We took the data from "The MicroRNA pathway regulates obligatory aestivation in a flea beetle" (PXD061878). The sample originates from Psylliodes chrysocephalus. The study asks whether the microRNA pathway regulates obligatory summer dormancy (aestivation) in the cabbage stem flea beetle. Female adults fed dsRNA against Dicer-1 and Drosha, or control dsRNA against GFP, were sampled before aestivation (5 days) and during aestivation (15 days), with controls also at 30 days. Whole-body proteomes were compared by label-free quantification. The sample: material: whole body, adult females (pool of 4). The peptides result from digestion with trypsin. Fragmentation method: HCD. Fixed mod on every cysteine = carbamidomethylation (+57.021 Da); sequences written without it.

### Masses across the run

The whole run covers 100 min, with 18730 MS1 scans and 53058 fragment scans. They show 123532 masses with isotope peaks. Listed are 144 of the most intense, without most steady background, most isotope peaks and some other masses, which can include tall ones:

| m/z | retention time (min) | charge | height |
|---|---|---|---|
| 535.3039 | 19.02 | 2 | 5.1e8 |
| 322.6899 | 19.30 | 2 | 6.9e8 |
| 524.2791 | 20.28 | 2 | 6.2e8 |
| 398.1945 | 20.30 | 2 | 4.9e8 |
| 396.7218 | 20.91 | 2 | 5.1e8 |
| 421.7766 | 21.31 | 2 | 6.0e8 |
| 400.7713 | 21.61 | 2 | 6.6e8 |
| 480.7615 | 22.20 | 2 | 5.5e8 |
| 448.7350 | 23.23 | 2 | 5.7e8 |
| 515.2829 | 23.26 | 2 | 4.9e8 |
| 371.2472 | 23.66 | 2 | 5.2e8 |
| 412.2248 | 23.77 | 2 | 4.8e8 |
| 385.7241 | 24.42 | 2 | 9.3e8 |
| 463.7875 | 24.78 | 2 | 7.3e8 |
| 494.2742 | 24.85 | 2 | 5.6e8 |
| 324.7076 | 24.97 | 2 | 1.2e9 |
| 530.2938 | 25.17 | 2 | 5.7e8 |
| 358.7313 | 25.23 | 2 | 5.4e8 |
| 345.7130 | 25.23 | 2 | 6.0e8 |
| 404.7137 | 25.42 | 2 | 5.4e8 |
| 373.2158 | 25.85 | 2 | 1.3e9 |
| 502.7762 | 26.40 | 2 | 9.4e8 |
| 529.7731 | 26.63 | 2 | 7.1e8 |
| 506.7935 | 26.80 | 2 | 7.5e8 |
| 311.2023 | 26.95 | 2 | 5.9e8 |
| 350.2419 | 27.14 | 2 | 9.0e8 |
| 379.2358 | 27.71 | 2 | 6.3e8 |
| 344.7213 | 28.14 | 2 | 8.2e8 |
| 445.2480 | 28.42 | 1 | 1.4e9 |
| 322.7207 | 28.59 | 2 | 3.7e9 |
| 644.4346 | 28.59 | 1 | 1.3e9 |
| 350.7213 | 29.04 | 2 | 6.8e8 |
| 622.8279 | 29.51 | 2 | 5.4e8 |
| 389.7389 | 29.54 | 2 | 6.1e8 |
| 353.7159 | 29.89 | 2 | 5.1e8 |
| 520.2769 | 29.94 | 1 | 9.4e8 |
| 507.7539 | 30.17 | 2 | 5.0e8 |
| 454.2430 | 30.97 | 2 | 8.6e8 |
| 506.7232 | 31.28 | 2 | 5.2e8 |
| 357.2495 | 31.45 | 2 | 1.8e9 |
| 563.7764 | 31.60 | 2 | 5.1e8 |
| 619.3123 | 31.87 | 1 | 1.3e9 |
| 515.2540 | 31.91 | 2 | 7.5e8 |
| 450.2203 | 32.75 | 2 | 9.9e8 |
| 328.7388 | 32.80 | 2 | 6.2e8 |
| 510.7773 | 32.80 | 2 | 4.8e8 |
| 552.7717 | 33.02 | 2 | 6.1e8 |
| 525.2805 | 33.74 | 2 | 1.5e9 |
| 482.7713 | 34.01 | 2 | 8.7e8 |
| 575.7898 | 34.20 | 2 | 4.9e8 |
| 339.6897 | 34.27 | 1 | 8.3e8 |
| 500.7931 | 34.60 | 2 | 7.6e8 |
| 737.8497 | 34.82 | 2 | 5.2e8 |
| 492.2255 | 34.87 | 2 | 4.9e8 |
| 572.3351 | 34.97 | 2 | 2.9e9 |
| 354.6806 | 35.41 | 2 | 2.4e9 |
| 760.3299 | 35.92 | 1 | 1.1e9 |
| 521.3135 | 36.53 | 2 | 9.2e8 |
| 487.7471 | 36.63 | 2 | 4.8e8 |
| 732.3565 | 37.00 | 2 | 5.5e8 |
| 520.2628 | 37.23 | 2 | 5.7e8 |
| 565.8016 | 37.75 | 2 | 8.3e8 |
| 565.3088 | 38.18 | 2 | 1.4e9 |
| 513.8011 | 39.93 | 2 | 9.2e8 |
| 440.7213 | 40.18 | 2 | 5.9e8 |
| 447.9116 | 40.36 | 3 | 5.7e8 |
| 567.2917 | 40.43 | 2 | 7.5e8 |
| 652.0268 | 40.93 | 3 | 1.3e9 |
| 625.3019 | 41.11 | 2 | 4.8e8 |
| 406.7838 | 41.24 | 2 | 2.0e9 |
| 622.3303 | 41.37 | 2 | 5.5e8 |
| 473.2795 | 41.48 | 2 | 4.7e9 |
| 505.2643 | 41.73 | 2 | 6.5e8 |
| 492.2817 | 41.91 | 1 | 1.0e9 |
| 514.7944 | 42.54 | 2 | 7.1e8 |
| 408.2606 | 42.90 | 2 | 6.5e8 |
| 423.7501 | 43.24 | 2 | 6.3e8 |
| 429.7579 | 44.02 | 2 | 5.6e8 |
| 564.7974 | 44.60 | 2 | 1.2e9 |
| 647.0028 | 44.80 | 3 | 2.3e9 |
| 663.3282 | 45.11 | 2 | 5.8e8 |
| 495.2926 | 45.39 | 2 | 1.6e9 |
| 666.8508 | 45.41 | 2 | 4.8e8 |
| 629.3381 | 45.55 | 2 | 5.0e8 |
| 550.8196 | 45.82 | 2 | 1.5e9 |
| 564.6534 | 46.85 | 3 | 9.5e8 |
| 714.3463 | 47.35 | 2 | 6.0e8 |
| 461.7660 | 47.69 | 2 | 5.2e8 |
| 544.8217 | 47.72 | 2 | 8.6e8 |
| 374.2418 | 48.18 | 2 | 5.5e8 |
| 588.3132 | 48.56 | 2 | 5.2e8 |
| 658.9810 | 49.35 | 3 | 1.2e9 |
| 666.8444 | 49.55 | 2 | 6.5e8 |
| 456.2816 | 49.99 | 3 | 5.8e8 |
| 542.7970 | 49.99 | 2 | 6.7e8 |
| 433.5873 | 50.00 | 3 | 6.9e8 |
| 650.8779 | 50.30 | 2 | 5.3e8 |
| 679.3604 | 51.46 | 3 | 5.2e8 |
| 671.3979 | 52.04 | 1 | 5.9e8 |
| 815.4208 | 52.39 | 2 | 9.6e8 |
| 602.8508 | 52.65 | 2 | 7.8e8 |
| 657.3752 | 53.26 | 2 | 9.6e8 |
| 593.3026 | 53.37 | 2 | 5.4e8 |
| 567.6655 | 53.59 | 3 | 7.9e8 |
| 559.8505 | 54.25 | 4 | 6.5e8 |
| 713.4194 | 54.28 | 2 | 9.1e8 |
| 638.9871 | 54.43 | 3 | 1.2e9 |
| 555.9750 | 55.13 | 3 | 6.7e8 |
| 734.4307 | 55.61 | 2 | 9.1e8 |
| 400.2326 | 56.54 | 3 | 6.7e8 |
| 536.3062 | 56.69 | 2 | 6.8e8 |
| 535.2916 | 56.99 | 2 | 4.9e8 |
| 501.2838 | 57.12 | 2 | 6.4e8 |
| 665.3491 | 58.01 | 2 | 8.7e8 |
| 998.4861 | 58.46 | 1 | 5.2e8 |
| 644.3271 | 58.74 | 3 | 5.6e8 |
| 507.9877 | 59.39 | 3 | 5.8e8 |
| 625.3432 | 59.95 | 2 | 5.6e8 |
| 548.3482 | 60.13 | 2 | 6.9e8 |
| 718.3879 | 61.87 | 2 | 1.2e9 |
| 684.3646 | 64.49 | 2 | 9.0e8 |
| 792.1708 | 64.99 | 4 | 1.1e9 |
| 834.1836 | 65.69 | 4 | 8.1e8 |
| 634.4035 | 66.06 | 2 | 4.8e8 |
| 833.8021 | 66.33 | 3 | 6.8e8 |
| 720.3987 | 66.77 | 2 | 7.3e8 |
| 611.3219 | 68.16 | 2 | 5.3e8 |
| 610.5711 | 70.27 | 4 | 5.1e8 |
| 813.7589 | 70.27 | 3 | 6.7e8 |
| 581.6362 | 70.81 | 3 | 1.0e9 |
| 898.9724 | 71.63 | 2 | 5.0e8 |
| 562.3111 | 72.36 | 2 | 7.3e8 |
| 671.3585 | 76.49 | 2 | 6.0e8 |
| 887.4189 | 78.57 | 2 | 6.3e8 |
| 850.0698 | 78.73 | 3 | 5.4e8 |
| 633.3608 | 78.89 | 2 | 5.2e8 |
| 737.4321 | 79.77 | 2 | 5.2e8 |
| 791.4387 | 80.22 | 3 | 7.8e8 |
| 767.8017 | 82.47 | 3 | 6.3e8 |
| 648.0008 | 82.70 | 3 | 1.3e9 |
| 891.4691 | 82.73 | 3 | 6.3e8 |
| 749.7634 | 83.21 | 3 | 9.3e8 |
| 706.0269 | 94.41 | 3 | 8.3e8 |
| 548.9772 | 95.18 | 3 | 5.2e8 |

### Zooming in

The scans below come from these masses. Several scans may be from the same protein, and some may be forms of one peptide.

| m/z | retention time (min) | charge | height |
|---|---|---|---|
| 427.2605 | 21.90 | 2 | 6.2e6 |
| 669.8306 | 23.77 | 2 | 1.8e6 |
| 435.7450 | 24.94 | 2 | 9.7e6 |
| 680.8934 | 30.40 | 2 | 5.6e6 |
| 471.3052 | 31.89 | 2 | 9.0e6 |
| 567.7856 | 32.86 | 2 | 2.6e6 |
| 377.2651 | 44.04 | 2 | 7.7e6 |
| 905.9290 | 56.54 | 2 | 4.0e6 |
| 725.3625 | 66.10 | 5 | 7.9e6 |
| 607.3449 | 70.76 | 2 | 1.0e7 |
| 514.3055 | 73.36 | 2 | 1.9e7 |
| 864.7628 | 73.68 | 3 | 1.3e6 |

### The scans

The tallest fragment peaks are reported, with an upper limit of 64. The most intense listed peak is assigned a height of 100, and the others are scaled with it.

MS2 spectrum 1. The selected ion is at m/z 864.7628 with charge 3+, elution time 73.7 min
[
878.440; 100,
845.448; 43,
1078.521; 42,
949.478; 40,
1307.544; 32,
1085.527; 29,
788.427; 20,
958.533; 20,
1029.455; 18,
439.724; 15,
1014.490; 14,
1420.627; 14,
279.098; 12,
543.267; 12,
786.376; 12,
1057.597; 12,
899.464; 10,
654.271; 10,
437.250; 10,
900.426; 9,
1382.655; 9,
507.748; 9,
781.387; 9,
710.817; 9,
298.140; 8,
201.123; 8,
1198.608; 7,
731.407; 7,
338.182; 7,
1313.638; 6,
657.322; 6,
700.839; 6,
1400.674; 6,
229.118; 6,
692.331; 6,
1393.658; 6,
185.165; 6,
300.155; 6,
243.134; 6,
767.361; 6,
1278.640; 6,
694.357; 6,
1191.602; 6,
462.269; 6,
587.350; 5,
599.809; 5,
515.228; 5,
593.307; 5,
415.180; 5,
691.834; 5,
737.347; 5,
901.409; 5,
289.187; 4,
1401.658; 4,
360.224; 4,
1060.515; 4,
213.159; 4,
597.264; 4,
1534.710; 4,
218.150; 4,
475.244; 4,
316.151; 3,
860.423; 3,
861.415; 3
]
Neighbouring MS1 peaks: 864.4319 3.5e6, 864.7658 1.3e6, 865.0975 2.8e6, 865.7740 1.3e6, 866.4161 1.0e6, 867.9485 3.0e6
ID: SIHVSFDIDALDSLEAPSTMTSVR selected as M+1
Posterior probability: 0.90
Competing matches: none
From: Arginase (PSYICH_LOCUS5618, A0A9P0G702)
Peak labels: 462.269 y4 | 593.307 y5 | 694.357 y6 | 781.387 y7 | 878.440 y8 | 439.724 y8^2 | 949.478 y9 | 475.244 y9^2 | 1078.521 y10 | 1191.602 y11 | 1278.640 y12 | 1393.658 y13 | 201.123 b2 | 338.182 b3 | 437.250 b4 | 786.376 b7 | 899.464 b8 | 1014.490 b9 | 507.748 b9^2 | 1085.527 b10 | 543.267 b10^2 | 1198.608 b11 | 599.809 b11^2 | 1313.638 b12 | 657.322 b12^2 | 1400.674 b13 | 700.839 b13^2 | 860.423 y8-H2O | 861.415 y8-NH3 | 1060.515 y10-H2O | 1382.655 b13-H2O | 691.834 b13-H2O^2 | 229.118 internal DI | 243.134 internal LE | 298.140 internal EAP | 300.155 internal IDA | 316.151 internal LDS | 415.180 internal DIDA | 692.331 b13-H2O^2 13C

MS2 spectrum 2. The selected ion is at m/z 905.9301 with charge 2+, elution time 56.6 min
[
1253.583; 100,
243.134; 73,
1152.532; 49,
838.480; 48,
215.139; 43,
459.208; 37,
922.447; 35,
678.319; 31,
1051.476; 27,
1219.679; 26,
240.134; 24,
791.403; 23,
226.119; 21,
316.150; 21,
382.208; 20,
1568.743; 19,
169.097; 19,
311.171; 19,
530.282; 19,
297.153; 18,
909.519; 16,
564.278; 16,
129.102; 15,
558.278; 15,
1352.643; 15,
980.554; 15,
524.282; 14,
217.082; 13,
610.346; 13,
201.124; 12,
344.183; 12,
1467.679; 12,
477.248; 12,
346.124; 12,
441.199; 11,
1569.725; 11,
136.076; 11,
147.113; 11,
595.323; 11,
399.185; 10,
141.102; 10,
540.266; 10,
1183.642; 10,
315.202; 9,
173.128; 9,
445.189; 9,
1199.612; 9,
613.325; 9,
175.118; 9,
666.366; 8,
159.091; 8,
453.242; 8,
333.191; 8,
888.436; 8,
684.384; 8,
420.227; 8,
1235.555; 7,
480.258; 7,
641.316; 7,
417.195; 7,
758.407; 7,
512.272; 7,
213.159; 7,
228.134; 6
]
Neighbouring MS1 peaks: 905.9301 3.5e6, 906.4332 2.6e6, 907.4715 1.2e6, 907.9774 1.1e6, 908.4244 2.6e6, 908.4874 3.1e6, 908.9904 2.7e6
ID: LETDVTTEMLNSGSWK
Posterior probability: 0.99
Competing matches: none
From: phenylalanine--tRNA ligase (PSYICH_LOCUS13131, A0A9P0D821)
Peak labels: 147.113 y1 | 333.191 y2 | 420.227 y3 | 477.248 y4 | 564.278 y5 | 678.319 y6 | 791.403 y7 | 922.447 y8 | 1051.476 y9 | 1152.532 y10 | 1253.583 y11 | 1352.643 y12 | 1467.679 y13 | 1568.743 y14 | 243.134 b2 | 344.183 b3 | 459.208 b4 | 558.278 b5 | 129.102 y1-H2O | 441.199 b4-H2O | 540.266 b5-H2O | 641.316 b6-H2O | 215.139 a2 | 530.282 a5 | 173.128 internal VT-CO | 201.124 internal VT | 217.082 internal TD | 228.134 internal LN | 316.150 internal TDV | 346.124 internal ETD | 417.195 internal TDVT | 159.091 imm. W

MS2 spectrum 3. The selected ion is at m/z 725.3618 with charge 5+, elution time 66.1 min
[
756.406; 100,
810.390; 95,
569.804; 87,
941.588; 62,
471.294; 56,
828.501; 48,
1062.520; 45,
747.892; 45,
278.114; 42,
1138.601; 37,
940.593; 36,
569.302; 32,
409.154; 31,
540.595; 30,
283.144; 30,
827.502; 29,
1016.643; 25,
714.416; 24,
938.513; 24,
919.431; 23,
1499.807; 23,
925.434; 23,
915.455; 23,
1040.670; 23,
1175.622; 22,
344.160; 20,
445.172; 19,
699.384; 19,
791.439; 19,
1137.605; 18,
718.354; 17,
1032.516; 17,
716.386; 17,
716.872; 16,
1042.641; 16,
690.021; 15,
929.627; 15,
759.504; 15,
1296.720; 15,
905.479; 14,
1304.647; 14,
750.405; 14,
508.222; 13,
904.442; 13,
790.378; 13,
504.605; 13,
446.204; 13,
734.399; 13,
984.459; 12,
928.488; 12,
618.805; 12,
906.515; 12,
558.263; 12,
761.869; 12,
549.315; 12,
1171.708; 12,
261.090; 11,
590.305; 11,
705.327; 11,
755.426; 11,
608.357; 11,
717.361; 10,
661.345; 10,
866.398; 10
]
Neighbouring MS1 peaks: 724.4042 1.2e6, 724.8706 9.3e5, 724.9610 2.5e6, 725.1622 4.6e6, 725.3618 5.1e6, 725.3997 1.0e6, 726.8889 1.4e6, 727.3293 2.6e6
ID: LGIHQLEFKPAYNPYTEPSMEIFCFHPGLGK selected as M+2
Posterior probability: 0.99
Competing matches: none
From: phenylalanine--tRNA ligase (PSYICH_LOCUS13131, A0A9P0D821)
Peak labels: 471.294 y5 | 608.357 y6 | 755.426 y7 | 915.455 y8 | 1062.520 y9 | 1304.647 y11 | 718.354 y12^2 | 761.869 y13^2 | 810.390 y14^2 | 540.595 y14^3 | 925.434 y16^2 | 549.315 b5 | 791.439 b7 | 938.513 b8 | 699.384 b12^2 | 756.406 b13^2 | 504.605 b13^3 | 866.398 y15-NH3^2 | 747.892 b13-NH3^2 | 446.204 internal PAYN | 558.263 internal PSMEI | 705.327 internal PSMEIF

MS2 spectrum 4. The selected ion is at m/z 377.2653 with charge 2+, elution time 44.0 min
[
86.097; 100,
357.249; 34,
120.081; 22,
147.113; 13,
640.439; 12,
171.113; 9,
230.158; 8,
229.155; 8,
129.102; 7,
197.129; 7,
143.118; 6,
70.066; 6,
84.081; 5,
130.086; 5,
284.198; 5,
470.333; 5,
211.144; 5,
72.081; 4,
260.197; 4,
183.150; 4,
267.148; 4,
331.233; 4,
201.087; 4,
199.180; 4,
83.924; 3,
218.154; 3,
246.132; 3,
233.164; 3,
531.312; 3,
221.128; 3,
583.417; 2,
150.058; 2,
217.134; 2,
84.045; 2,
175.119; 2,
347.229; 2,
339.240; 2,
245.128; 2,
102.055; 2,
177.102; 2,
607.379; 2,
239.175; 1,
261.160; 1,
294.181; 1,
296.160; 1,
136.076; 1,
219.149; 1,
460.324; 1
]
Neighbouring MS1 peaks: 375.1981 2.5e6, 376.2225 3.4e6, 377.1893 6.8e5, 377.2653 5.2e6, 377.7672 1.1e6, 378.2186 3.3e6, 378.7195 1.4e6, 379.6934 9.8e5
ID: LGLIPLK
Posterior probability: 0.99
Competing matches: none
From: DNA-directed RNA polymerases I and III subunit RPAC1 (PSYICH_LOCUS8464, A0A9P0GAR3)
Peak labels: 147.113 y1 | 260.197 y2 | 357.249 y3 | 470.333 y4 | 583.417 y5 | 640.439 y6 | 171.113 b2 | 284.198 b3 | 129.102 y1-H2O | 130.086 y1-NH3 | 339.240 y3-H2O | 143.118 a2 | 183.150 internal IP-CO | 211.144 internal IP | 70.066 imm. P | 84.081 imm. K-NH3 | 86.097 imm. L/I

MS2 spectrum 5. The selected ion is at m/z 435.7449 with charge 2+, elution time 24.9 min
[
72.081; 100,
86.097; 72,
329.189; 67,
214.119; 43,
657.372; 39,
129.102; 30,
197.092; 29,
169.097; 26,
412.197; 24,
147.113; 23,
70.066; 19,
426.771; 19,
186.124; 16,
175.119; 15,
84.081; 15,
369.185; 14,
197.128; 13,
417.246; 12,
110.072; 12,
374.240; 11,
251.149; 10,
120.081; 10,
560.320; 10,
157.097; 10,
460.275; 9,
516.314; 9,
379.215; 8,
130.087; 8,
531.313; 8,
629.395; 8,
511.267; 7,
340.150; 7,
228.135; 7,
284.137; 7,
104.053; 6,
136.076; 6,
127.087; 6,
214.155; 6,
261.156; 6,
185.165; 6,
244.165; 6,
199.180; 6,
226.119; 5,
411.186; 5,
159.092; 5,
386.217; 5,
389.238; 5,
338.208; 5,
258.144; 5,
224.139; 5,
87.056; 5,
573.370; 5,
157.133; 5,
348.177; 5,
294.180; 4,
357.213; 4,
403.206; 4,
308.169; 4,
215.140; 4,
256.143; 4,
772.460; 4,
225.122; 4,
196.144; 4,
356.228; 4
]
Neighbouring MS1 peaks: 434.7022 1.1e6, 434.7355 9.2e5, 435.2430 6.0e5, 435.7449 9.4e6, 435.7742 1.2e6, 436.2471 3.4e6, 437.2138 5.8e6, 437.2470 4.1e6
ID: VNPWQVK
Posterior probability: 0.98
Competing matches: none
From: La-related protein 1 (PSYICH_LOCUS4689, A0A9P0G896)
Peak labels: 147.113 y1 | 374.240 y3 | 560.320 y4 | 657.372 y5 | 329.189 y5^2 | 214.119 b2 | 129.102 y1-H2O | 130.087 y1-NH3 | 356.228 y3-H2O | 357.213 y3-NH3 | 197.092 b2-NH3 | 186.124 a2 | 228.135 internal QV | 412.197 internal PWQ | 511.267 internal PWQV | 70.066 imm. P | 72.081 imm. V | 84.081 imm. K-NH3 | 87.056 imm. N | 159.092 imm. W

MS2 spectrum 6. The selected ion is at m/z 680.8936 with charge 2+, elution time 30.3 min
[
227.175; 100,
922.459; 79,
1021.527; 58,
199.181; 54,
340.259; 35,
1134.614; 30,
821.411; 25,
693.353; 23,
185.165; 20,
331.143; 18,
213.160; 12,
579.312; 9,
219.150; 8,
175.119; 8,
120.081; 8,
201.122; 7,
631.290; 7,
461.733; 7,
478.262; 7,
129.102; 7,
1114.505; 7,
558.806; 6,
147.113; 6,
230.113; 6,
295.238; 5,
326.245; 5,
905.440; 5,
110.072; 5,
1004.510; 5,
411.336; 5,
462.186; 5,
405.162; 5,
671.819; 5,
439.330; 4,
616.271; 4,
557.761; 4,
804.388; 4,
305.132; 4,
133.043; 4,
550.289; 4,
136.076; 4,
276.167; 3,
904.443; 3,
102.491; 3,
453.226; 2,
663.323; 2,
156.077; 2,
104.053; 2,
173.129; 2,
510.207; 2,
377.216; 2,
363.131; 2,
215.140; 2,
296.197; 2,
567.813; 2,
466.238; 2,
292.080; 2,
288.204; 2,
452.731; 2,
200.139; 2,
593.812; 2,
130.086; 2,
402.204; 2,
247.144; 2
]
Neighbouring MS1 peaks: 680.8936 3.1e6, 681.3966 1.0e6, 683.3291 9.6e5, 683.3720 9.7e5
ID: LLIVTQNTTTTR
Posterior probability: 0.99
Competing matches: none
From: La-related protein 1 (PSYICH_LOCUS4689, A0A9P0G896)
Peak labels: 175.119 y1 | 276.167 y2 | 377.216 y3 | 478.262 y4 | 579.312 y5 | 693.353 y6 | 821.411 y7 | 922.459 y8 | 461.733 y8^2 | 1021.527 y9 | 1134.614 y10 | 567.813 y10^2 | 227.175 b2 | 340.259 b3 | 439.330 b4 | 804.388 y7-NH3 | 402.204 y7-H2O^2 | 904.443 y8-H2O | 905.440 y8-NH3 | 452.731 y8-H2O^2 | 1004.510 y9-NH3 | 558.806 y10-H2O^2 | 199.181 a2 | 411.336 a4 | 173.129 internal VT-CO | 185.165 internal IV-CO | 201.122 internal VT | 213.160 internal IV | 230.113 internal TQ | 326.245 internal LIV

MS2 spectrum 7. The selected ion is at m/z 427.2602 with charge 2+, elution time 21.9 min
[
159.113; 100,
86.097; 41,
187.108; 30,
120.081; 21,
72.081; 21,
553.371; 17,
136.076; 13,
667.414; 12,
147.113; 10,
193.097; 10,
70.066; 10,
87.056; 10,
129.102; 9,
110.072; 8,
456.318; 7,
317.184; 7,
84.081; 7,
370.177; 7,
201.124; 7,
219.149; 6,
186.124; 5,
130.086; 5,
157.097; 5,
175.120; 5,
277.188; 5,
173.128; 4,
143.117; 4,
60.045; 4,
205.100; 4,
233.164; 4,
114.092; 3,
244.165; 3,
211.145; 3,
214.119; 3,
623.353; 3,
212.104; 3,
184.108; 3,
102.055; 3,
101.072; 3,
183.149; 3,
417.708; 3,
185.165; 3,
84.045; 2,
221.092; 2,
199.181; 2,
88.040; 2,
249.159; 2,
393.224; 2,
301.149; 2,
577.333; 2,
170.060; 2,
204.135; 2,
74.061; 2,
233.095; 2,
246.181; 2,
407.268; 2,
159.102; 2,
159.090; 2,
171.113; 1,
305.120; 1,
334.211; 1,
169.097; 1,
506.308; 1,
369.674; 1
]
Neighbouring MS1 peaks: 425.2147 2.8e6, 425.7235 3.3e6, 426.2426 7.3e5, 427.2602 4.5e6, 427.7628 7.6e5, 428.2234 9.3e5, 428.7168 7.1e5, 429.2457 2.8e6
ID: SVNPPLVK
Posterior probability: 0.98
Competing matches: none
From: phenylalanine--tRNA ligase (PSYICH_LOCUS13131, A0A9P0D821)
Peak labels: 147.113 y1 | 246.181 y2 | 456.318 y4 | 553.371 y5 | 277.188 y5^2 | 667.414 y6 | 334.211 y6^2 | 187.108 b2 | 301.149 b3 | 129.102 y1-H2O | 130.086 y1-NH3 | 169.097 b2-H2O | 60.045 a1 | 159.113 a2 | 183.149 internal PL-CO | 184.108 internal NP-CO | 186.124 internal VN-CO | 211.145 internal PL | 212.104 internal NP | 214.119 internal VN | 407.268 internal PPLV | 70.066 imm. P | 72.081 imm. V | 84.081 imm. K-NH3 | 86.097 imm. L/I | 87.056 imm. N

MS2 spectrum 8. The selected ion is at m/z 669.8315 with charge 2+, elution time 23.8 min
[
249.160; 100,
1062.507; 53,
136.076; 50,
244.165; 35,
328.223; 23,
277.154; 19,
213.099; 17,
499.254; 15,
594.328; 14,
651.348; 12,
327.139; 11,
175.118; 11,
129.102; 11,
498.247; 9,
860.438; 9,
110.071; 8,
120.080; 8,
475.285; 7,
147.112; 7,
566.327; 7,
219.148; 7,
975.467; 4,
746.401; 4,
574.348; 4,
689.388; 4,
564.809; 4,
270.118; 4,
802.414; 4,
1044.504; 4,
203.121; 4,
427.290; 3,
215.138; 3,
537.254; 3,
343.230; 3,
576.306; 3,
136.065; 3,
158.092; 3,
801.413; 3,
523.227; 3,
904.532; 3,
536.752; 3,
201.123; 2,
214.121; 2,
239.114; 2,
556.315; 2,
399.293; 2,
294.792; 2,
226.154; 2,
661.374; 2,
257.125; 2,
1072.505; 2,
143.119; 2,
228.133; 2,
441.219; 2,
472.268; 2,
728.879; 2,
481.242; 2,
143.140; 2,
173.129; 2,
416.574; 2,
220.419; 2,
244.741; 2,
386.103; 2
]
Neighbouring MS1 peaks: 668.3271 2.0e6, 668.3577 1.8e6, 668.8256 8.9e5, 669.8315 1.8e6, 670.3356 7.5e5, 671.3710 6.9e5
ID: YISDNGDVNTLK
Posterior probability: 0.99
Competing matches: none
From: phenylalanine--tRNA ligase (PSYICH_LOCUS13131, A0A9P0D821)
Peak labels: 147.112 y1 | 475.285 y4 | 574.348 y5 | 689.388 y6 | 746.401 y7 | 860.438 y8 | 975.467 y9 | 1062.507 y10 | 277.154 b2 | 129.102 y1-H2O | 343.230 y3-H2O | 1044.504 y10-H2O | 249.160 a2 | 173.129 internal IS-CO | 201.123 internal IS | 215.138 internal TL | 136.076 imm. Y

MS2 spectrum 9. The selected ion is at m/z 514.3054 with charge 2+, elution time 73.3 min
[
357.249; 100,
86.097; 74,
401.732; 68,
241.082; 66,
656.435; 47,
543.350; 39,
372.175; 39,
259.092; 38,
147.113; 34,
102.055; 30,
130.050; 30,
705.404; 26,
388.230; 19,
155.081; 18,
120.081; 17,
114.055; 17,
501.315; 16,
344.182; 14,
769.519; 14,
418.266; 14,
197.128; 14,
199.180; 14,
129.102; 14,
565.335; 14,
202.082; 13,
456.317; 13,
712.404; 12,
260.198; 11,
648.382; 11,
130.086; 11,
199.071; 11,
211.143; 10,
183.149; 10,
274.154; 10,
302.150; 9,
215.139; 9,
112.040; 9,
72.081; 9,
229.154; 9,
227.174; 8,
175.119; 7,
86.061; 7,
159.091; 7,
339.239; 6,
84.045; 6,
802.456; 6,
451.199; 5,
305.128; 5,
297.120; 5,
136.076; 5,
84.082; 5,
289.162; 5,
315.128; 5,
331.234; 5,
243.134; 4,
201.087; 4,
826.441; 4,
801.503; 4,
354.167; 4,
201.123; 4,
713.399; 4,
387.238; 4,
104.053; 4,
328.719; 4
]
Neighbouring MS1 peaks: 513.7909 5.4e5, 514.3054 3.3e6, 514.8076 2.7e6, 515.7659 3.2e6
ID: EELISKLVP
Posterior probability: 0.99
Competing matches: none
From: La-related protein 1 (PSYICH_LOCUS4689, A0A9P0G896)
Peak labels: 215.139 y2 | 456.317 y4 | 543.350 y5 | 656.435 y6 | 328.719 y6^2 | 769.519 y7 | 259.092 b2 | 372.175 b3 | 197.128 y2-H2O | 241.082 b2-H2O | 354.167 b3-H2O | 102.055 a1 | 344.182 a3 | 72.081 imm. V | 84.045 imm. E-H2O | 84.082 imm. K-NH3 | 86.097 imm. L/I

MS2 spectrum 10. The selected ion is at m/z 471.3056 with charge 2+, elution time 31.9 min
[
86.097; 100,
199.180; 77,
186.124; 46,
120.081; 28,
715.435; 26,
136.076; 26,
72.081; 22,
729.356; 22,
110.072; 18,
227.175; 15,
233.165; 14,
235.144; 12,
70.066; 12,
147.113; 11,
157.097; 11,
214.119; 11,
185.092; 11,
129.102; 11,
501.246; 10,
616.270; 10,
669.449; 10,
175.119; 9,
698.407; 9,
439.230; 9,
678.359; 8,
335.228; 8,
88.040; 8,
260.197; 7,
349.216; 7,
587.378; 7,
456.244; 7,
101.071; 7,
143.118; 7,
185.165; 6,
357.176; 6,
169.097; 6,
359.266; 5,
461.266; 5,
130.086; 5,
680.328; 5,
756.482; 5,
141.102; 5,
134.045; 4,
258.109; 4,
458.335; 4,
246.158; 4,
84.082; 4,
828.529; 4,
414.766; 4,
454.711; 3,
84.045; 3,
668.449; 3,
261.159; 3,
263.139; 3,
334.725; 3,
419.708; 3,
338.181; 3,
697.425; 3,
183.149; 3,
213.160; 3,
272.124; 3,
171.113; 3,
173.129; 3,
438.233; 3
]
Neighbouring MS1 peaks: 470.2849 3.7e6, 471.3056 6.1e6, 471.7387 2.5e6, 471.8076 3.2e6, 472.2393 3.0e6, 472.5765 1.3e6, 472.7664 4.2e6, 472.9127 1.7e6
ID: LIQEVVIK
Posterior probability: 0.99
Competing matches: none
From: phenylalanine--tRNA ligase (PSYICH_LOCUS13131, A0A9P0D821)
Peak labels: 147.113 y1 | 260.197 y2 | 359.266 y3 | 458.335 y4 | 587.378 y5 | 715.435 y6 | 414.766 y7^2 | 227.175 b2 | 129.102 y1-H2O | 130.086 y1-NH3 | 697.425 y6-H2O | 698.407 y6-NH3 | 349.216 y6-H2O^2 | 199.180 a2 | 185.165 internal VI-CO | 213.160 internal VI | 258.109 internal QE | 357.176 internal QEV | 456.244 internal QEVV | 72.081 imm. V | 84.045 imm. E-H2O | 84.082 imm. K-NH3 | 86.097 imm. L/I | 101.071 imm. Q

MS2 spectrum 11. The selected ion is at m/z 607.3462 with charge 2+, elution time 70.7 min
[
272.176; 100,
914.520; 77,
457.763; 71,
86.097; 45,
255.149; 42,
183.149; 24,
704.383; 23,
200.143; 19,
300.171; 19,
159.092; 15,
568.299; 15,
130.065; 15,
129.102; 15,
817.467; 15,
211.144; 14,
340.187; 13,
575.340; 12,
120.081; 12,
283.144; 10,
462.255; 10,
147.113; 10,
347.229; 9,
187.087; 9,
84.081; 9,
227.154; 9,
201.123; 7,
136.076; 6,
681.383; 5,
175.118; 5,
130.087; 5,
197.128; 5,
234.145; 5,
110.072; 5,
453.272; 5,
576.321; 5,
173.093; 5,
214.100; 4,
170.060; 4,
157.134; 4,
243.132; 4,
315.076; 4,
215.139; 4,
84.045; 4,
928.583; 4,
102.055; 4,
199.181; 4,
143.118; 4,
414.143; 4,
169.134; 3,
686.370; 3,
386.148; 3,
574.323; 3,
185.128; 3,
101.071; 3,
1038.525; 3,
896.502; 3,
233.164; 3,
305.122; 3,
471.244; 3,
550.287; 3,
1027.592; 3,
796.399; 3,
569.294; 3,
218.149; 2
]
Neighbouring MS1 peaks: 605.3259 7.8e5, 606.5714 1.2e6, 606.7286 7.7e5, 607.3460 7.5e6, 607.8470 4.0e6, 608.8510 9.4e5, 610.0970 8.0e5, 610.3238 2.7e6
ID: WLPLEIDLSK
Posterior probability: 0.99
Competing matches: none
From: La-related protein 1 (PSYICH_LOCUS4689, A0A9P0G896)
Peak labels: 147.113 y1 | 234.145 y2 | 347.229 y3 | 462.255 y4 | 575.340 y5 | 704.383 y6 | 817.467 y7 | 914.520 y8 | 457.763 y8^2 | 300.171 b2 | 129.102 y1-H2O | 130.087 y1-NH3 | 686.370 y6-H2O | 896.502 y8-H2O | 272.176 a2 | 183.149 internal LP-CO | 201.123 internal LS | 211.144 internal LP | 215.139 internal LE-CO | 243.132 internal LE | 340.187 internal PLE | 453.272 internal LPLE | 471.244 internal LEID | 568.299 internal PLEID | 681.383 internal PLEIDL | 84.045 imm. E-H2O | 84.081 imm. K-NH3 | 86.097 imm. L/I | 102.055 imm. E | 159.092 imm. W

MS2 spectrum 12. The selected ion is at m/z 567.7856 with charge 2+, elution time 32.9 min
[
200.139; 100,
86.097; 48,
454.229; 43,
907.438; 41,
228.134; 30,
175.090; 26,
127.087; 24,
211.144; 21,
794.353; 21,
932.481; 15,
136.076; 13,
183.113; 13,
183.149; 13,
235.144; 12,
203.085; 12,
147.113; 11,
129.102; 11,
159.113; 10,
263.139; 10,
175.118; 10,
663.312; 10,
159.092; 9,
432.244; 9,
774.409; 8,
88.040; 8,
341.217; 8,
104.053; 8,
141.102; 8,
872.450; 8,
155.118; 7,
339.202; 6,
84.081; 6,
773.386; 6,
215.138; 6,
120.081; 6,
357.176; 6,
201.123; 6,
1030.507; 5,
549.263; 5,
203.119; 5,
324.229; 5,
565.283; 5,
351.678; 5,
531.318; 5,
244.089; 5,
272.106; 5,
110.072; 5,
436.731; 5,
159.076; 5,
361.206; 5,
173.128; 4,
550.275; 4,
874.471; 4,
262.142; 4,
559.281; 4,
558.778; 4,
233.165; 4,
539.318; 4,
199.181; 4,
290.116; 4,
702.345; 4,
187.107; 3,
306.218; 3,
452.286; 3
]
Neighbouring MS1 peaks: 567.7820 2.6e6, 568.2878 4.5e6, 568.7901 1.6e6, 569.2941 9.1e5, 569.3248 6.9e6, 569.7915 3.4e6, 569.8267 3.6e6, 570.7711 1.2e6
ID: AMSAGWVAVDK
Posterior probability: 0.98
Competing matches: none
From: phenylalanine--tRNA ligase (PSYICH_LOCUS13131, A0A9P0D821)
Peak labels: 147.113 y1 | 262.142 y2 | 361.206 y3 | 432.244 y4 | 531.318 y5 | 774.409 y7 | 932.481 y9 | 203.085 b2 | 290.116 b3 | 129.102 y1-H2O | 272.106 b3-H2O | 175.090 a2 | 558.778 precursor-H2O^2 | 84.081 imm. K-NH3 | 88.040 imm. D | 104.053 imm. M | 159.092 imm. W | 559.281 precursor-H2O^2 13C

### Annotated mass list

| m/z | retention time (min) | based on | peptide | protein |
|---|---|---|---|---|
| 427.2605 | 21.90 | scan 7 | SVNPPLVK | phenylalanine--tRNA ligase (A0A9P0D821) |
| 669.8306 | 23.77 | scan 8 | YISDNGDVNTLK | phenylalanine--tRNA ligase (A0A9P0D821) |
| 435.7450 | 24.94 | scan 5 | VNPWQVK | La-related protein 1 (A0A9P0G896) |
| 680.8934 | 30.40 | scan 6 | LLIVTQNTTTTR | La-related protein 1 (A0A9P0G896) |
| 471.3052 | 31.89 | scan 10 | LIQEVVIK | phenylalanine--tRNA ligase (A0A9P0D821) |
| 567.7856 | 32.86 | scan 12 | AMSAGWVAVDK | phenylalanine--tRNA ligase (A0A9P0D821) |
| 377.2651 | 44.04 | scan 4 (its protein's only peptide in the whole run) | LGLIPLK | DNA-directed RNA polymerases I and III subunit RPAC1 (A0A9P0GAR3) (rests on one peptide) |
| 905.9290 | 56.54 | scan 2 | LETDVTTEMLNSGSWK | phenylalanine--tRNA ligase (A0A9P0D821) |
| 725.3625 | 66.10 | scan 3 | LGIHQLEFKPAYNPYTEPSMEIFCFHPGLGK selected as M+2 | phenylalanine--tRNA ligase (A0A9P0D821) |
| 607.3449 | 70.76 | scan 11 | WLPLEIDLSK | La-related protein 1 (A0A9P0G896) |
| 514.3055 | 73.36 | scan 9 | EELISKLVP | La-related protein 1 (A0A9P0G896) |
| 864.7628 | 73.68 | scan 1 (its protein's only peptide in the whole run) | SIHVSFDIDALDSLEAPSTMTSVR selected as M+1 | Arginase (A0A9P0G702) (rests on one peptide) |

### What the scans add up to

- Scans 2, 3, 7, 8, 10 and 12: 6 peptides of phenylalanine--tRNA ligase (PSYICH_LOCUS13131, A0A9P0D821). These scans cover residues 11-22, 104-122, 160-167, 184-199 and 516-546 of its 615 residues.
- Scans 5, 6, 9 and 11: 4 peptides of La-related protein 1 (PSYICH_LOCUS4689, A0A9P0G896). These scans cover residues 156-162, 317-326, 537-545 and 701-712 of its 1160 residues.